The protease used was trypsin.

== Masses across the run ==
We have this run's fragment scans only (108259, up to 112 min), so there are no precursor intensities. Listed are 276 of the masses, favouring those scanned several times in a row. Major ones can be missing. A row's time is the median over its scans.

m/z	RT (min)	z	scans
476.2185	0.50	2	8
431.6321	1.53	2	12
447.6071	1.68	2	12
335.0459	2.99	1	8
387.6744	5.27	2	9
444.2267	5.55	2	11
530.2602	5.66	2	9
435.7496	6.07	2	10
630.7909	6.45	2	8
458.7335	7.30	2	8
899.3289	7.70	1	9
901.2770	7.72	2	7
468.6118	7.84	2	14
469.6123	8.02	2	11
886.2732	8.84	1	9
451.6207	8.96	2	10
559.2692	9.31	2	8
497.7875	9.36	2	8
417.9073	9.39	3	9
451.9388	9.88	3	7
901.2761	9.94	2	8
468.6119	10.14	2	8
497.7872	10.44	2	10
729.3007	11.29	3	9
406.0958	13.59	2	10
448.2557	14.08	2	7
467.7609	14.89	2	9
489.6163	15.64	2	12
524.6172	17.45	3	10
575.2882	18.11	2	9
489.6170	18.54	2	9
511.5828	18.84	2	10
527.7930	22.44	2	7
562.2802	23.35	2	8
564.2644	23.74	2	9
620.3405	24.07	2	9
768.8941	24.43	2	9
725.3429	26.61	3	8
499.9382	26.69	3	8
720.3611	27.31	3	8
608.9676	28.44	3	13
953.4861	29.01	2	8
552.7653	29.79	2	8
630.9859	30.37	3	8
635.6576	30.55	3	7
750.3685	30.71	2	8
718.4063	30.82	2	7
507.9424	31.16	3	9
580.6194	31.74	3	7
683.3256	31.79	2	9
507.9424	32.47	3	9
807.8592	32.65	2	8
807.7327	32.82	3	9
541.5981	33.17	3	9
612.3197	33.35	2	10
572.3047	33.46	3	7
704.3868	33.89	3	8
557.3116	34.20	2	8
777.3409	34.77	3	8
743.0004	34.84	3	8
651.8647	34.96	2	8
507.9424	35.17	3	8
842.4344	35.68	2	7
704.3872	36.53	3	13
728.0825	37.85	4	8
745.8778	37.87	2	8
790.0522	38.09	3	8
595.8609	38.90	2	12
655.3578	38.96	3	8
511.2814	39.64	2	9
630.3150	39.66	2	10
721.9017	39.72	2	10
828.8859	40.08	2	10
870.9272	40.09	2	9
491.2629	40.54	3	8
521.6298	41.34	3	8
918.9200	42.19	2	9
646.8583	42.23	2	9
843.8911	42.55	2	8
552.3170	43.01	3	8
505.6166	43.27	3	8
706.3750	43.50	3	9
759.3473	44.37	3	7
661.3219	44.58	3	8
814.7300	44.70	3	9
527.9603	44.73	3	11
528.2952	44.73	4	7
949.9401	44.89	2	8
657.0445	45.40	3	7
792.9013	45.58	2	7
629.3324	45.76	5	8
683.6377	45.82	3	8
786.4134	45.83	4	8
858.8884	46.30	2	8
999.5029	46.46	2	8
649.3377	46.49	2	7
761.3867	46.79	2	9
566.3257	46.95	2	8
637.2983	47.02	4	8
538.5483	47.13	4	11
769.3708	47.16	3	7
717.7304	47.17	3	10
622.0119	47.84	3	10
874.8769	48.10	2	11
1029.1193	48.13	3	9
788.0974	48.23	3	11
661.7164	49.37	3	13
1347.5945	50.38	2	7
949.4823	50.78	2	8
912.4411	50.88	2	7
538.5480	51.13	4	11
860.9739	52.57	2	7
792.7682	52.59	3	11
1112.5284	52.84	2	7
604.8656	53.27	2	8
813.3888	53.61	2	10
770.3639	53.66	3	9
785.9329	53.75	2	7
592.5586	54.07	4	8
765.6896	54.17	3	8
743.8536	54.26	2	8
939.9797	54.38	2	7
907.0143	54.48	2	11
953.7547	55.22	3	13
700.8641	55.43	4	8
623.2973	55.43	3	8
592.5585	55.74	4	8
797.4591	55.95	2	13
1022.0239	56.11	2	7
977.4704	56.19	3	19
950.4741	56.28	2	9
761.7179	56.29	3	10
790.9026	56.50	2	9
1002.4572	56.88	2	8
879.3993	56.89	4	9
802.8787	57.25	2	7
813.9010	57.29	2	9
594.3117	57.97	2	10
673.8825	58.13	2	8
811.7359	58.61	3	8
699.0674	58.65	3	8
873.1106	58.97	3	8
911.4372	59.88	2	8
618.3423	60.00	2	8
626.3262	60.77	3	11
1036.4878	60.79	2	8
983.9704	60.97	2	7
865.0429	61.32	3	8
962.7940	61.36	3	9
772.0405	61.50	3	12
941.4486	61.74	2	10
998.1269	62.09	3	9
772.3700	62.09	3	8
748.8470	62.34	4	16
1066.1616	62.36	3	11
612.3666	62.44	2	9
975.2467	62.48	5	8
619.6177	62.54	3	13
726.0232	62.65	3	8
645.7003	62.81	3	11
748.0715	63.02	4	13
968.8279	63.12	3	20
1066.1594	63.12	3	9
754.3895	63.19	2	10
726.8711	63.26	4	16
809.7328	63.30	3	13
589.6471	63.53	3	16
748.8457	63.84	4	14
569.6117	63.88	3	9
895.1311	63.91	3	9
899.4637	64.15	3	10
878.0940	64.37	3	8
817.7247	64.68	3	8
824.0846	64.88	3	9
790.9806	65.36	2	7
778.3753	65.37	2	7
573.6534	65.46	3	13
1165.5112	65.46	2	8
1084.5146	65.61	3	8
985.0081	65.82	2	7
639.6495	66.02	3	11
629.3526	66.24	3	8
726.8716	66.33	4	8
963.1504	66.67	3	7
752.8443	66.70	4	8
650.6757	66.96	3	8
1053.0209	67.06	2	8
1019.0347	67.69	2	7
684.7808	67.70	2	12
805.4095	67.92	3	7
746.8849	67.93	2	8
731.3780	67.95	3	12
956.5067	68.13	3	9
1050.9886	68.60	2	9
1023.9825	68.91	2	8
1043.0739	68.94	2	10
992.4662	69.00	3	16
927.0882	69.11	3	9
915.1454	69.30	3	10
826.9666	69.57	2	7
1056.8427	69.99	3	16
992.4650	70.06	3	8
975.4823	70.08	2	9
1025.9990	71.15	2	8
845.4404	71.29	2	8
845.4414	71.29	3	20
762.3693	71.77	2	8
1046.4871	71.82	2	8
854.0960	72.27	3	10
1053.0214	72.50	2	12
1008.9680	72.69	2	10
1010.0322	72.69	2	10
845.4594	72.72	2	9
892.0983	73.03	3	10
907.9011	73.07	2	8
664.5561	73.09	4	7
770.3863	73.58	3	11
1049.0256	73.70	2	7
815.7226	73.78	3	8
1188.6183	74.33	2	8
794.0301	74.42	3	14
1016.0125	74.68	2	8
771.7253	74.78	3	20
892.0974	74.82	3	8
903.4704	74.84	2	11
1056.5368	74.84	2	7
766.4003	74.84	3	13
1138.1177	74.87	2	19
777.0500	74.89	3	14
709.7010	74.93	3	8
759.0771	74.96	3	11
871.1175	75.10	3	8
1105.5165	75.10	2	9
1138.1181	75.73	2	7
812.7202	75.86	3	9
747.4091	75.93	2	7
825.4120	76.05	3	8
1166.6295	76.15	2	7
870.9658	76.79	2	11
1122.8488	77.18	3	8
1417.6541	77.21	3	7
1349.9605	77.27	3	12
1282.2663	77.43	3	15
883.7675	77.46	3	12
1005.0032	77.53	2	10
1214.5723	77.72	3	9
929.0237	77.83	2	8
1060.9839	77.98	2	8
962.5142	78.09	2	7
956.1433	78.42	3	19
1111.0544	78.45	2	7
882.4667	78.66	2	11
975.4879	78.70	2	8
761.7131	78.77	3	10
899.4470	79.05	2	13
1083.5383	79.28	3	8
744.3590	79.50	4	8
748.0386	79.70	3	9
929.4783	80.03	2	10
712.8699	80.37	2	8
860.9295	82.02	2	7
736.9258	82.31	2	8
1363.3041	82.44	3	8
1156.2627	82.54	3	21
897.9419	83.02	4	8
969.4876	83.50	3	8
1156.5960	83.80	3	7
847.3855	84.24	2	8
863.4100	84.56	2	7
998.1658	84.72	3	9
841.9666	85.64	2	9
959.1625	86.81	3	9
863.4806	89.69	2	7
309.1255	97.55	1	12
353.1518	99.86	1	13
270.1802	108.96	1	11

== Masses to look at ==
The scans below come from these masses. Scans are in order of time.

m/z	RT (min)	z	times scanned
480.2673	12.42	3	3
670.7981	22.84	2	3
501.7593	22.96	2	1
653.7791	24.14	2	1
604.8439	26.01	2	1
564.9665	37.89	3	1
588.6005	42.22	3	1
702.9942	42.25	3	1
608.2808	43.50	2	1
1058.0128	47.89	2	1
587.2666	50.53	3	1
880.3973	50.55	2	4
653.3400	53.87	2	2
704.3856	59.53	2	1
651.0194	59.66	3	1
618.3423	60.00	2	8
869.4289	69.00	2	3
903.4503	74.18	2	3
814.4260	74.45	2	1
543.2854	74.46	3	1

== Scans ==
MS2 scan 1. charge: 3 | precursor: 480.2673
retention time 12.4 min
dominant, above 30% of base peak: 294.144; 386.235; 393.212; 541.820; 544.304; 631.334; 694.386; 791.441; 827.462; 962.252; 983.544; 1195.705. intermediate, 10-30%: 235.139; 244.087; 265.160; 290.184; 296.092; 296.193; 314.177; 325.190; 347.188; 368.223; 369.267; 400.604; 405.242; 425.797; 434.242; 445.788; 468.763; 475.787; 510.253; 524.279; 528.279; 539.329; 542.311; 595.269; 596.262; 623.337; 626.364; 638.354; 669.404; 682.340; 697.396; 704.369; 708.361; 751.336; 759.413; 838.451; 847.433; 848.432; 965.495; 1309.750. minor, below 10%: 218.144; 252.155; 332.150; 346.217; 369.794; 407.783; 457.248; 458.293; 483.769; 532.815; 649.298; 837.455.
Ions assigned:
218.144  y2
386.235  y4
544.304  y6
631.334  y7
827.462  y9
983.544  y10
541.820  y11++
1195.705  y12
1309.750  y13
244.087  b2
368.223  y4-H2O
483.769  y10-NH3++
532.815  y11-H2O++
791.441  b7-NH3
965.495  b9-NH3
Best candidate: ENIVRPVSSAPAAK, probability 99%

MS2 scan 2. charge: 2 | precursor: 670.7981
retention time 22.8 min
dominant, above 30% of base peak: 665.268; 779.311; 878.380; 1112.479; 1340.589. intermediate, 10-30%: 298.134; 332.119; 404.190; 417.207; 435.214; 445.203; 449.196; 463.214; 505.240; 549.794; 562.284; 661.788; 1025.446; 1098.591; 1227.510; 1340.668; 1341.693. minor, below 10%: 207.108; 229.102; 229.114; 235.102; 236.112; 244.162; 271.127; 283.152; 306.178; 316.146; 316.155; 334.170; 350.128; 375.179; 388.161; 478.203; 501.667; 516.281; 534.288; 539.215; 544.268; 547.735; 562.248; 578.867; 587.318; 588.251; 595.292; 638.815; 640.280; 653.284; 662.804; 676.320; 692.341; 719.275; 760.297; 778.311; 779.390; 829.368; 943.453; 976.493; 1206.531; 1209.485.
Ions assigned:
244.162  y2
404.190  y3
505.240  y4
665.268  y5
779.311  y6
878.380  y7
1025.446  y8
1112.479  y9
1227.510  y10
229.114  b2
316.146  b3
463.214  b4
562.284  b5
676.320  b6
547.735  y9-H2O++
1209.485  y10-H2O
298.134  b3-H2O
445.203  b4-H2O
544.268  b5-H2O
534.288  a5
661.788  precursor-H2O++
1340.589  precursor
449.196  DSFV internal
Best candidate: IDSFVNC[+57.0215]TC[+57.0215]PK, probability 99%

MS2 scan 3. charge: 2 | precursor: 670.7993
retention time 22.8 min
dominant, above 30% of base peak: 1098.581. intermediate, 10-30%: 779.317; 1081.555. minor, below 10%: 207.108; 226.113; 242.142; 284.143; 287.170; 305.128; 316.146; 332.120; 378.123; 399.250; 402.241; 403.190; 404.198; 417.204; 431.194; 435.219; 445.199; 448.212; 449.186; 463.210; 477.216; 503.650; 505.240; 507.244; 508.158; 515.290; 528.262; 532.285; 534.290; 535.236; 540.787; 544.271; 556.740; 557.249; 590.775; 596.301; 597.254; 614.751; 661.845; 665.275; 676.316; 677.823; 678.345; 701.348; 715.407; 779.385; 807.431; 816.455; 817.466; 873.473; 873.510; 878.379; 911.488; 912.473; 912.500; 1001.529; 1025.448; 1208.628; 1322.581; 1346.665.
The same precursor as scan 2 and at about the same time. The peaks in common include that scan's b4, b6, y3, y4, y5, y6, y7 and y8.
Ions assigned:
404.198  y3
505.240  y4
665.275  y5
779.317  y6
878.379  y7
1025.448  y8
556.740  y9++
316.146  b3
463.210  b4
676.316  b6
445.199  b4-H2O
544.271  b5-H2O
435.219  a4
Best candidate: IDSFVNC[+57.0215]TC[+57.0215]PK, probability 90%

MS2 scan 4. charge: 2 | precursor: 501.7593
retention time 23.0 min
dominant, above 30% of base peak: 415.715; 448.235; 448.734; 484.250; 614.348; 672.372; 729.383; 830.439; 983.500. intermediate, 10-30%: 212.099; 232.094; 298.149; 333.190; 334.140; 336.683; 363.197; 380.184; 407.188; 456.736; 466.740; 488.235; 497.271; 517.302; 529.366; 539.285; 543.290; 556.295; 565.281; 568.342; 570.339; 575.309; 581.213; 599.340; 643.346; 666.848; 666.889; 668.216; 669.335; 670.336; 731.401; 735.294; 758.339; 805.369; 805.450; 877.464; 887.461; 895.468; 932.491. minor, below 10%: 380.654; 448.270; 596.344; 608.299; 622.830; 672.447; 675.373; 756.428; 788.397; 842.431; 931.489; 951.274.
Ions assigned:
333.190  y2
575.309  y4
672.372  y5
336.683  y5++
729.383  y6
830.439  y7
415.715  y7++
931.489  y8
670.336  b7
Best candidate: ATTGPEIWK, probability 99%

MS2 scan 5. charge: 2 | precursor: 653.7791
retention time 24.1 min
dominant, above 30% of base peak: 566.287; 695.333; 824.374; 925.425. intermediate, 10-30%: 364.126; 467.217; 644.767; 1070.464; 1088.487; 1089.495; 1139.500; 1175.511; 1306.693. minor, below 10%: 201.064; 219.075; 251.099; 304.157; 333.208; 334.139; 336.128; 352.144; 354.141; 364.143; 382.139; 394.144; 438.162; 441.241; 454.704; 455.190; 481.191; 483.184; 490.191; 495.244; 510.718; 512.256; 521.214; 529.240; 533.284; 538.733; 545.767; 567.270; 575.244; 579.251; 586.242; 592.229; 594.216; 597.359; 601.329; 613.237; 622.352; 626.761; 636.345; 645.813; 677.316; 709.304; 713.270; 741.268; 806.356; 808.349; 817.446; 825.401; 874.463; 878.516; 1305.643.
Ions assigned:
304.157  y2
467.217  y3
566.287  y4
695.333  y5
824.374  y6
925.425  y7
1088.487  y8
1175.511  y9
219.075  b2
382.139  b3
483.184  b4
741.268  b6
677.316  y5-H2O
806.356  y6-H2O
454.704  y7-NH3++
1070.464  y8-H2O
579.251  y9-H2O++
201.064  b2-H2O
364.126  b3-H2O
594.216  b5-H2O
354.141  a3
455.190  a4
713.270  a6
644.767  precursor-H2O++
251.099  SY internal
481.191  SYTE internal
1089.495  y8 isotope
Best candidate: MSYTEEVYER, probability 99%

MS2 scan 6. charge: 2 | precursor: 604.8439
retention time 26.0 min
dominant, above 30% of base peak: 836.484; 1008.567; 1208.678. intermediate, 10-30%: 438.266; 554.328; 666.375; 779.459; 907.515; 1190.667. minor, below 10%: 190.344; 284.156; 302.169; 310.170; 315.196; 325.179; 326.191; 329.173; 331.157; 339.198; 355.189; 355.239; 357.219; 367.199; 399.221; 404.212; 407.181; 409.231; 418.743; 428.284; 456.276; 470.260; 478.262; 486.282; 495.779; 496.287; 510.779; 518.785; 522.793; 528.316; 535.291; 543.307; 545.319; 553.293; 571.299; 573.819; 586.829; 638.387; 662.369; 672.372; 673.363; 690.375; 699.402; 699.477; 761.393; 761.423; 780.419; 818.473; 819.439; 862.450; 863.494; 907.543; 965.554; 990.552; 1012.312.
Ions assigned:
310.170  y2
438.266  y3
553.293  y4
666.375  y5
779.459  y6
836.484  y7
418.743  y7++
907.515  y8
1008.567  y9
302.169  b3
543.307  b6
325.179  y5-NH3++
818.473  y7-H2O
990.552  y9-H2O
495.779  y9-H2O++
545.319  y10-H2O++
284.156  b3-H2O
355.189  b4-H2O
638.387  b7-H2O
1208.678  precursor
399.221  GLLD internal
Best candidate: TVTAGLLDKYK, probability 99%

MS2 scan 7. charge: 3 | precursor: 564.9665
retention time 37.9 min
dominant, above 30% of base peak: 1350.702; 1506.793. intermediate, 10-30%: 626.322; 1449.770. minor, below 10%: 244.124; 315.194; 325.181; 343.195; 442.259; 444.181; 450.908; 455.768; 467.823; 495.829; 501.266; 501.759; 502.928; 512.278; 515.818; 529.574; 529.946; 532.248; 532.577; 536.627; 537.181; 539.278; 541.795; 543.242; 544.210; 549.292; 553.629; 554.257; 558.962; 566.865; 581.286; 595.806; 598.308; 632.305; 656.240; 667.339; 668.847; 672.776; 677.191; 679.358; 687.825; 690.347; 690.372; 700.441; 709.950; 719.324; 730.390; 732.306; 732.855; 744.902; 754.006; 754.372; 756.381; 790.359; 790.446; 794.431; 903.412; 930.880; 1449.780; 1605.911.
Ions assigned:
512.278  y9++
626.322  y12++
1350.702  y13
1449.780  y14
1506.793  y15
244.124  b3
343.195  b4
442.259  b5
667.339  y13-NH3++
744.902  y15-H2O++
794.431  y16-H2O++
325.181  b4-H2O
558.962  precursor-H2O+++
Best candidate: SVGVVGNGDHNLINIGK, probability 70%

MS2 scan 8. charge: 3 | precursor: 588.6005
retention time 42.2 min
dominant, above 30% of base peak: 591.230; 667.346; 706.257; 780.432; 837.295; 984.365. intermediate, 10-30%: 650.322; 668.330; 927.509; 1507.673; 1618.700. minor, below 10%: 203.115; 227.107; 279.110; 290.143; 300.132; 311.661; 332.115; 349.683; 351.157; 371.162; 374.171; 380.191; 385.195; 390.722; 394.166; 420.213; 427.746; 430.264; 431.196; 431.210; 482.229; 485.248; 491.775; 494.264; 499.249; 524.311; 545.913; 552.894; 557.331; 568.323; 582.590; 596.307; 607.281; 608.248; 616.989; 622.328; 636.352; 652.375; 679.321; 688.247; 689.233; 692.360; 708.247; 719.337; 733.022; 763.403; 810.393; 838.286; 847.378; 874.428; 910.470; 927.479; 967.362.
Ions assigned:
431.196  y4
591.230  y5
706.257  y6
837.295  y7
984.365  y8
1507.673  y13
545.913  y14+++
371.162  b4
596.307  b6
667.346  b7
780.432  b8
390.722  b8++
927.509  b9
688.247  y6-H2O
1618.700  y14-NH3
482.229  b5-NH3
290.143  b6-NH3++
650.322  b7-NH3
763.403  b8-NH3
910.470  b9-NH3
582.590  precursor-H2O+++
Best candidate: AGQNKPAIFMDC[+57.0215]GFHA, probability 99%

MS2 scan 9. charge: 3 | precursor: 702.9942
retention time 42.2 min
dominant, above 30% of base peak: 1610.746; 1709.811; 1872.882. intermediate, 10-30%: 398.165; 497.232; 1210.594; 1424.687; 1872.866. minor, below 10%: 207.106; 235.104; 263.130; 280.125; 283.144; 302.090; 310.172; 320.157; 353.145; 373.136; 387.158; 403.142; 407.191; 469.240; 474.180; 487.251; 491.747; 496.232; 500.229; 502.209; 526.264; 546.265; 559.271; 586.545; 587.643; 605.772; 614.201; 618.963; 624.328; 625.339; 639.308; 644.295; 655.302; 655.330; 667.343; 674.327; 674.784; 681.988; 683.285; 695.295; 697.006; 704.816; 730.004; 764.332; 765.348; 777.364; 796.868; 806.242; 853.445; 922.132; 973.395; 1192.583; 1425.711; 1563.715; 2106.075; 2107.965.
Ions assigned:
310.172  y2
496.232  y4
624.328  y5
1210.594  y10
655.330  y11++
1424.687  y12
777.364  y13++
1610.746  y14
1709.811  y15
1872.882  y16
235.104  b2
398.165  b3
497.232  b4
683.285  b6
546.265  y9-H2O++
1192.583  y10-H2O
796.868  y14-H2O++
469.240  a4
655.302  a6
697.006  precursor-H2O+++
320.157  YVG internal
474.180  TQED internal
Best candidate: SFYVGEDVTQEDIKGEYK, probability 99%

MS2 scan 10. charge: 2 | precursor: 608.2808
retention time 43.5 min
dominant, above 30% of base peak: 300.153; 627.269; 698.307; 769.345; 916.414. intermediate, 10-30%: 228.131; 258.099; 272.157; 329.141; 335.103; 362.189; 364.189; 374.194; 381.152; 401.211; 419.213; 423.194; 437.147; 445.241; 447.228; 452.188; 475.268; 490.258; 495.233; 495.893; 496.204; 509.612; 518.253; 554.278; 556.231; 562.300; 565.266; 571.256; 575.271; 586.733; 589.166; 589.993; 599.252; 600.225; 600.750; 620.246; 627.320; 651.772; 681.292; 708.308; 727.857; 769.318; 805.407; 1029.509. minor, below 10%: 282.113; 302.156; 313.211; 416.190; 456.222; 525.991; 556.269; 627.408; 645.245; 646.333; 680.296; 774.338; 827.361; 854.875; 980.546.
Ions assigned: -
Best candidate: unknown

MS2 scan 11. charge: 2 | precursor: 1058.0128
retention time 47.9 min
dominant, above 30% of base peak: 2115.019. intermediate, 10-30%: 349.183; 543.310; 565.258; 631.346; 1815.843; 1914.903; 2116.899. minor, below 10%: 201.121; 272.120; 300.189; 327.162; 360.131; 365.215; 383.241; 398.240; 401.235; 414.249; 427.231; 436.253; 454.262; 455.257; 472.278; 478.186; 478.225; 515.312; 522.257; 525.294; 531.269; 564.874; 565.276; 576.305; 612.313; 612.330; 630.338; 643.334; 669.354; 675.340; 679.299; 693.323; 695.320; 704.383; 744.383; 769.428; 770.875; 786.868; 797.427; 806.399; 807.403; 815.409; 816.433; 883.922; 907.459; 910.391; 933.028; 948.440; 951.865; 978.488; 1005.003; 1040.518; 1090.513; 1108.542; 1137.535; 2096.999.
Ions assigned:
349.183  y3
478.225  y4
565.258  y5
693.323  y6
806.399  y7
907.459  y8
1137.535  y10
786.868  y14++
1815.843  y17
1914.903  y18
201.121  b2
300.189  b3
401.235  b4
472.278  b5
543.310  b6
630.338  b7
815.409  b9
978.488  b10
454.262  b5-H2O
525.294  b6-H2O
612.330  b7-H2O
669.354  b8-H2O
797.427  b9-H2O
1090.513  b11-NH3
515.312  a6
2115.019  precursor
Best candidate: TVVTAASGQYETTLQSEMAK, probability 99%

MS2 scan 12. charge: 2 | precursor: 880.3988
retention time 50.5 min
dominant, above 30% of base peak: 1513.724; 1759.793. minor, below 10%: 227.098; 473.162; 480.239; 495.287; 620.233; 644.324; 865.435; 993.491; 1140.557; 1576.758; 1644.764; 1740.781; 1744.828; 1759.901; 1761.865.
Ions assigned:
480.239  y4
865.435  y7
993.491  y8
1140.557  y9
644.324  y10++
1513.724  y12
1644.764  y13
473.162  b4
620.233  b5
1759.793  precursor
Best candidate: DMPEFFQQEKFEGK, probability 99%

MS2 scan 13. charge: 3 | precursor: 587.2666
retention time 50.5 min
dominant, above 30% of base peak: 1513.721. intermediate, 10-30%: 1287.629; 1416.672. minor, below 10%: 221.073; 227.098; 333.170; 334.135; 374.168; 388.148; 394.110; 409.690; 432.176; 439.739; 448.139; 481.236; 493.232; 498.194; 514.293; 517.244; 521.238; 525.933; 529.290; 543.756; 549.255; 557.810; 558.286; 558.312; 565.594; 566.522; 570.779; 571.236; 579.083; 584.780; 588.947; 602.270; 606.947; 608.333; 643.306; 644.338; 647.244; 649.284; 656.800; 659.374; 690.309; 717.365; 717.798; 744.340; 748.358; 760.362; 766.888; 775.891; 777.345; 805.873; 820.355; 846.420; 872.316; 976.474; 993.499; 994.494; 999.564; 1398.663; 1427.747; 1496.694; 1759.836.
Ions assigned:
333.170  y3
608.333  y5
993.499  y8
570.779  y9++
1287.629  y10
1416.672  y11
1513.721  y12
976.474  y8-NH3
1398.663  y11-H2O
1496.694  y12-NH3
748.358  y12-H2O++
334.135  FEG internal
374.168  PEF internal
521.238  PEFF internal
994.494  y8 isotope
Best candidate: DMPEFFQQEKFEGK, probability 90%

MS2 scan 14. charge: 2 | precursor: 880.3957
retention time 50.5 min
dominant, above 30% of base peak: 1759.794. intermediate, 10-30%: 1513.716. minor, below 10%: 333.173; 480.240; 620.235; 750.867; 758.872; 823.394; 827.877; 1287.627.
Same neutral mass as scan 13, at another charge and at about the same time. Recurring here: that scan's y3, y10 and y12.
Ions assigned:
333.173  y3
480.240  y4
1287.627  y10
1513.716  y12
620.235  b5
Best candidate: DMPEFFQQEKFEGK, probability 90%

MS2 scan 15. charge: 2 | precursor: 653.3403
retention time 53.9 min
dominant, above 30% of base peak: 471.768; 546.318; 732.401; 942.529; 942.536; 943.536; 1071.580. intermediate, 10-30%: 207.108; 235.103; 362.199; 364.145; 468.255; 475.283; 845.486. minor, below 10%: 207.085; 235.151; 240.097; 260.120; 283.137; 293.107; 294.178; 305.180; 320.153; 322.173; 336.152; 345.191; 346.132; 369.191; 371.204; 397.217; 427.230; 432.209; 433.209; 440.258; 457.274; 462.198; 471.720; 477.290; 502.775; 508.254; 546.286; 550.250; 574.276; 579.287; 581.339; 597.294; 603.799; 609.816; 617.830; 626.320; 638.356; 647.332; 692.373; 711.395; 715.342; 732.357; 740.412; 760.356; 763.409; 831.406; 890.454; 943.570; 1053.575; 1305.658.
Ions assigned:
305.180  y3
362.199  y4
475.283  y5
546.318  y6
732.401  y7
845.486  y8
942.536  y9
471.768  y9++
1071.580  y10
617.830  y11++
235.103  b2
364.145  b3
574.276  b5
760.356  b6
831.406  b7
457.274  y5-H2O
1053.575  y10-H2O
346.132  b3-H2O
207.108  a2
336.152  a3
546.286  a5
371.204  IWA internal
397.217  PIW internal
468.255  PIWA internal
581.339  PIWAI internal
638.356  PIWAIG internal
943.536  y9 isotope
Best candidate: AYEPIWAIGTGK, probability 99%

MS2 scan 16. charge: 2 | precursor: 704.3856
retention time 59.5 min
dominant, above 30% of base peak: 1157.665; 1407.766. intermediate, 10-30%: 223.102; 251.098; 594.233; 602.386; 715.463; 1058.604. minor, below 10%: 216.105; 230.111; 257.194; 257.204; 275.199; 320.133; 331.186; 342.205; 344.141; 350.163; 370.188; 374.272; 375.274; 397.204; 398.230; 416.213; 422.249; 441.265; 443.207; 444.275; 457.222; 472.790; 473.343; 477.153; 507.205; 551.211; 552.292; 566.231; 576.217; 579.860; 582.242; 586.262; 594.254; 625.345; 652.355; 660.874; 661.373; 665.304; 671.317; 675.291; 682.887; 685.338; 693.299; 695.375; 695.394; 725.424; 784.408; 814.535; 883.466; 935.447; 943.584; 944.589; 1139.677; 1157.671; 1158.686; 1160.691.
Ions assigned:
374.272  y3
473.343  y4
602.386  y5
715.463  y6
814.535  y7
943.584  y8
1058.604  y9
1157.671  y10
660.874  y11++
251.098  b2
350.163  b3
594.233  b5
693.299  b6
935.447  b8
257.194  y2-H2O
1139.677  y10-H2O
652.355  y11-NH3++
576.217  b5-H2O
675.291  b6-H2O
223.102  a2
695.394  precursor-H2O++
1407.766  precursor
344.141  VDE internal
441.265  VLEV internal
507.205  YVDE internal
Best candidate: SYVDEVLEVVKK, probability 99%

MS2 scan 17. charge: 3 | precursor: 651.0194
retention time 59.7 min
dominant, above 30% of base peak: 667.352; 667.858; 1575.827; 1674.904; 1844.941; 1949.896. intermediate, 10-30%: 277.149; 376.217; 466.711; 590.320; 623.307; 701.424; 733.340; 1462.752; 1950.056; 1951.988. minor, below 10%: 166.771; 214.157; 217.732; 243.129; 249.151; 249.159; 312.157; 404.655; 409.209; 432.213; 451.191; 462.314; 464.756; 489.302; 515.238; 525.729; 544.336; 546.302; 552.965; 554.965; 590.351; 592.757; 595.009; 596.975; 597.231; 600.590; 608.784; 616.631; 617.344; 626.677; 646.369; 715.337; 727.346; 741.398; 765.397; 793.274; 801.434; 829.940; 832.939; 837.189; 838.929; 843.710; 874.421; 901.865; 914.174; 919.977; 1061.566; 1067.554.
Ions assigned:
623.307  y6
312.157  y6++
1061.566  y10
667.352  y13++
1462.752  y14
1575.827  y15
1674.904  y16
277.149  b2
376.217  b3
489.302  b4
249.159  a2
667.858  y13++ isotope
Best candidate: LYVLEGSKPIEVPELHAG, probability 45%; or LYVLEGSKPLEVPELHAG, probability 45%
Leucine and isoleucine cannot be told apart here.

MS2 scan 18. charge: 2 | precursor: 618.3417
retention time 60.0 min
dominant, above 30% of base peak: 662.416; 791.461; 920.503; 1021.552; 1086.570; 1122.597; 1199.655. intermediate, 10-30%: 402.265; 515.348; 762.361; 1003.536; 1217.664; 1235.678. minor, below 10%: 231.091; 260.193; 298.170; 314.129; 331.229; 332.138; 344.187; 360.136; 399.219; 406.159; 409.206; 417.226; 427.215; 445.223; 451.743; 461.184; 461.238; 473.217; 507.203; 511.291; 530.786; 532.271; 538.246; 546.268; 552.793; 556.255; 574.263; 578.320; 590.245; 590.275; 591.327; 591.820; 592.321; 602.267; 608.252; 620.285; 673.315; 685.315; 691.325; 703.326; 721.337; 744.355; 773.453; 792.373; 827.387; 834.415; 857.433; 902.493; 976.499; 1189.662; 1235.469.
Ions assigned:
260.193  y2
331.229  y3
402.265  y4
515.348  y5
662.416  y6
791.461  y7
920.503  y8
1021.552  y9
1122.597  y10
445.223  b4
574.263  b5
721.337  b6
834.415  b7
976.499  b9
773.453  y7-H2O
902.493  y8-H2O
451.743  y8-H2O++
1003.536  y9-H2O
552.793  y10-H2O++
298.170  b3-H2O
427.215  b4-H2O
556.255  b5-H2O
703.326  b6-H2O
546.268  a5
1235.678  precursor
360.136  TEE internal
406.159  EEF internal
461.184  TTEE internal
461.238  EFIA internal
507.203  TEEF internal
Best candidate: LTTEEFIAAIK, probability 99%

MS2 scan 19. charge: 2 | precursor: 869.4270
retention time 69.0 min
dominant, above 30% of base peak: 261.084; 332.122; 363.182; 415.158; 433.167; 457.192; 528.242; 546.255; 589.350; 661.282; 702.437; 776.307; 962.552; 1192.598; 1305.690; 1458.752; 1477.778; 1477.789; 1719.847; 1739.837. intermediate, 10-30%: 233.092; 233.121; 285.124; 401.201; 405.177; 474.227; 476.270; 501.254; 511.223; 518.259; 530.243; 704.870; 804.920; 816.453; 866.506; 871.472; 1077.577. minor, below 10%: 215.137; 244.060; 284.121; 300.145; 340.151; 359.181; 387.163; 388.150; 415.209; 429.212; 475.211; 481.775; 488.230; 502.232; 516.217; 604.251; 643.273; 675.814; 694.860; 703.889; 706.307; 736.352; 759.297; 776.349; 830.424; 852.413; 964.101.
Ions assigned:
363.182  y3
476.270  y4
589.350  y5
702.437  y6
962.552  y8
481.775  y8++
1077.577  y9
1192.598  y10
1305.690  y11
1477.778  y13
261.084  b2
332.122  b3
433.167  b4
546.255  b5
661.282  b6
776.307  b7
694.860  y12-H2O++
415.158  b4-H2O
528.242  b5-H2O
643.273  b6-H2O
233.092  a2
405.177  a4
518.259  a5
215.137  TL internal
401.201  ATLD internal
Best candidate: MEATLDDPYILITDK, probability 99%

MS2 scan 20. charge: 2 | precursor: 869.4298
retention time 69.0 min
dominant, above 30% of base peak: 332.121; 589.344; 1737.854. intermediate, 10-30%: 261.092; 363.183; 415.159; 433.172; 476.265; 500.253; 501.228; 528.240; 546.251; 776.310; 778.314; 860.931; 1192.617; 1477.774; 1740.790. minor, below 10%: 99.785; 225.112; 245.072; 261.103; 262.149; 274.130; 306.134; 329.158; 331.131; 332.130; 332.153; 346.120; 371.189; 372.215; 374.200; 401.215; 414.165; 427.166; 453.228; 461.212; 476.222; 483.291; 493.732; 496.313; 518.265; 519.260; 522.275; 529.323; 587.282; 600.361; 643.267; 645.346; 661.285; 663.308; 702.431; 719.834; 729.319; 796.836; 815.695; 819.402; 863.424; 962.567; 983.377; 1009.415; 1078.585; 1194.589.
Same precursor as scan 19 and at about the same time. The peaks in common include scan 19's b7, y3, y4, y5, y6, y8, y10 and y13.
Ions assigned:
363.183  y3
476.265  y4
589.344  y5
702.431  y6
962.567  y8
1192.617  y10
1477.774  y13
261.092  b2
332.130  b3
433.172  b4
546.251  b5
661.285  b6
776.310  b7
415.159  b4-H2O
528.240  b5-H2O
643.267  b6-H2O
518.265  a5
860.931  precursor-NH3++
1737.854  precursor
Best candidate: MEATLDDPYILITDK, probability 99%

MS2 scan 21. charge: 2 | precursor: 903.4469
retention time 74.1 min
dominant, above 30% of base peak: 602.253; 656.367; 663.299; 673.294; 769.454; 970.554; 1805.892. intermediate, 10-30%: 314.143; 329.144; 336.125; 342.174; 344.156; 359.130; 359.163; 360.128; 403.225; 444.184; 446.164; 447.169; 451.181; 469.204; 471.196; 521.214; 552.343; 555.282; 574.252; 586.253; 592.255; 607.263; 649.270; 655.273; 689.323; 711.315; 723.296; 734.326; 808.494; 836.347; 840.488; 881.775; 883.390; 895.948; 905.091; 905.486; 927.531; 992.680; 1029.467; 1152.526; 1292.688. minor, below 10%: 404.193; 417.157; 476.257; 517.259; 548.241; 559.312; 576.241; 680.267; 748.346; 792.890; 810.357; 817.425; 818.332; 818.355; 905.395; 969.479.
Ions assigned:
970.554  y9
329.144  b4
602.253  b6
673.294  b7
836.347  b8
655.273  b7-H2O
818.355  b8-H2O
1805.892  precursor
359.130  DGW internal
446.164  DGWS internal
Best candidate: GVDGWSAYPTGVAWALR, probability 90%

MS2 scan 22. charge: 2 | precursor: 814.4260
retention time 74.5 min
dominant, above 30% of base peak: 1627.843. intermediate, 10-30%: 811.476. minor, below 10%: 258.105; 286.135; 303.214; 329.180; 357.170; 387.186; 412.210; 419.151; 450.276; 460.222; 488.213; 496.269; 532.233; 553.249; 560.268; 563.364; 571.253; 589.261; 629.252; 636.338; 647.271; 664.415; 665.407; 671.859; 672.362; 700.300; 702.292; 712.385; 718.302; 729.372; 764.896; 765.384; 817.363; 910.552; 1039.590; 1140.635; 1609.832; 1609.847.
Ions assigned:
303.214  y2
450.276  y3
563.364  y4
664.415  y5
811.476  y6
910.552  y7
1039.590  y8
1140.635  y9
636.338  y10++
671.859  y11++
729.372  y12++
764.896  y13++
286.135  b3
357.170  b4
488.213  b5
589.261  b6
718.302  b7
817.363  b8
571.253  b6-H2O
700.300  b7-H2O
329.180  a4
460.222  a5
1627.843  precursor
258.105  ADA internal
672.362  y11++ isotope
Best candidate: VADAMTEVFTLFKR, probability 50%; or VADAMTEVFTIFKR, probability 50%
Leucine and isoleucine cannot be told apart here.

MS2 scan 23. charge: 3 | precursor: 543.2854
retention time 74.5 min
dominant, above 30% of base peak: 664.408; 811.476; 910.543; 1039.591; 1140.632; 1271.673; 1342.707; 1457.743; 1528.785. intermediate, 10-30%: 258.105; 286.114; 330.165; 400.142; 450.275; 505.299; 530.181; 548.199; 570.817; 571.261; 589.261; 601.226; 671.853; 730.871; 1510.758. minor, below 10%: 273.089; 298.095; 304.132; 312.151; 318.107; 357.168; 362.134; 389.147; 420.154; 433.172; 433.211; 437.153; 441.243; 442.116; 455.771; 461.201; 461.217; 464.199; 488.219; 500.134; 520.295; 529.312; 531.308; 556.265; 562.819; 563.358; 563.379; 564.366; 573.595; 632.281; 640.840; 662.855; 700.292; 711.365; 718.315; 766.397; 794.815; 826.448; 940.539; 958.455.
Ions assigned:
450.275  y3
563.358  y4
664.408  y5
811.476  y6
910.543  y7
455.771  y7++
1039.591  y8
520.295  y8++
1140.632  y9
570.817  y9++
1271.673  y10
1342.707  y11
671.853  y11++
1457.743  y12
1528.785  y13
357.168  b4
488.219  b5
589.261  b6
718.315  b7
662.855  y11-H2O++
1510.758  y13-H2O
571.261  b6-H2O
700.292  b7-H2O
258.105  ADA internal
304.132  AMT internal
312.151  TEV-H2O internal
318.107  DAM internal
330.165  TEV internal
362.134  MTE internal
389.147  ADAM internal
433.172  AMTE internal
461.201  MTEV internal
Best candidate: VADAMTEVFTLFKR, probability 50%; or VADAMTEVFTIFKR, probability 50%
Leucine and isoleucine cannot be told apart here.

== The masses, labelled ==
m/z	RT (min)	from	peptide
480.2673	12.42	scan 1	ENIVRPVSSAPAAK
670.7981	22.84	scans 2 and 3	IDSFVNC[+57.0215]TC[+57.0215]PK
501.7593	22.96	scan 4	ATTGPEIWK
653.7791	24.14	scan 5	MSYTEEVYER
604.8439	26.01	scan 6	TVTAGLLDKYK
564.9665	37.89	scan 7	SVGVVGNGDHNLINIGK (uncertain)
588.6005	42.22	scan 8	AGQNKPAIFMDC[+57.0215]GFHA
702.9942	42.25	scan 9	SFYVGEDVTQEDIKGEYK
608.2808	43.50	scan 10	unassigned
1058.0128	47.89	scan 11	TVVTAASGQYETTLQSEMAK
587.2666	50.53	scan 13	DMPEFFQQEKFEGK
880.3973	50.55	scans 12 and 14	DMPEFFQQEKFEGK
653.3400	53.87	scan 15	AYEPIWAIGTGK
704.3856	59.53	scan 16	SYVDEVLEVVKK
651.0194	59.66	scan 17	LYVLEGSKPIEVPELHAG (I or L uncertain)
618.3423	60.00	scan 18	LTTEEFIAAIK
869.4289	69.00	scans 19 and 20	MEATLDDPYILITDK
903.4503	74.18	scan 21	GVDGWSAYPTGVAWALR
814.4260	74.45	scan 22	VADAMTEVFTLFKR (I or L uncertain)
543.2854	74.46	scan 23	VADAMTEVFTLFKR (I or L uncertain)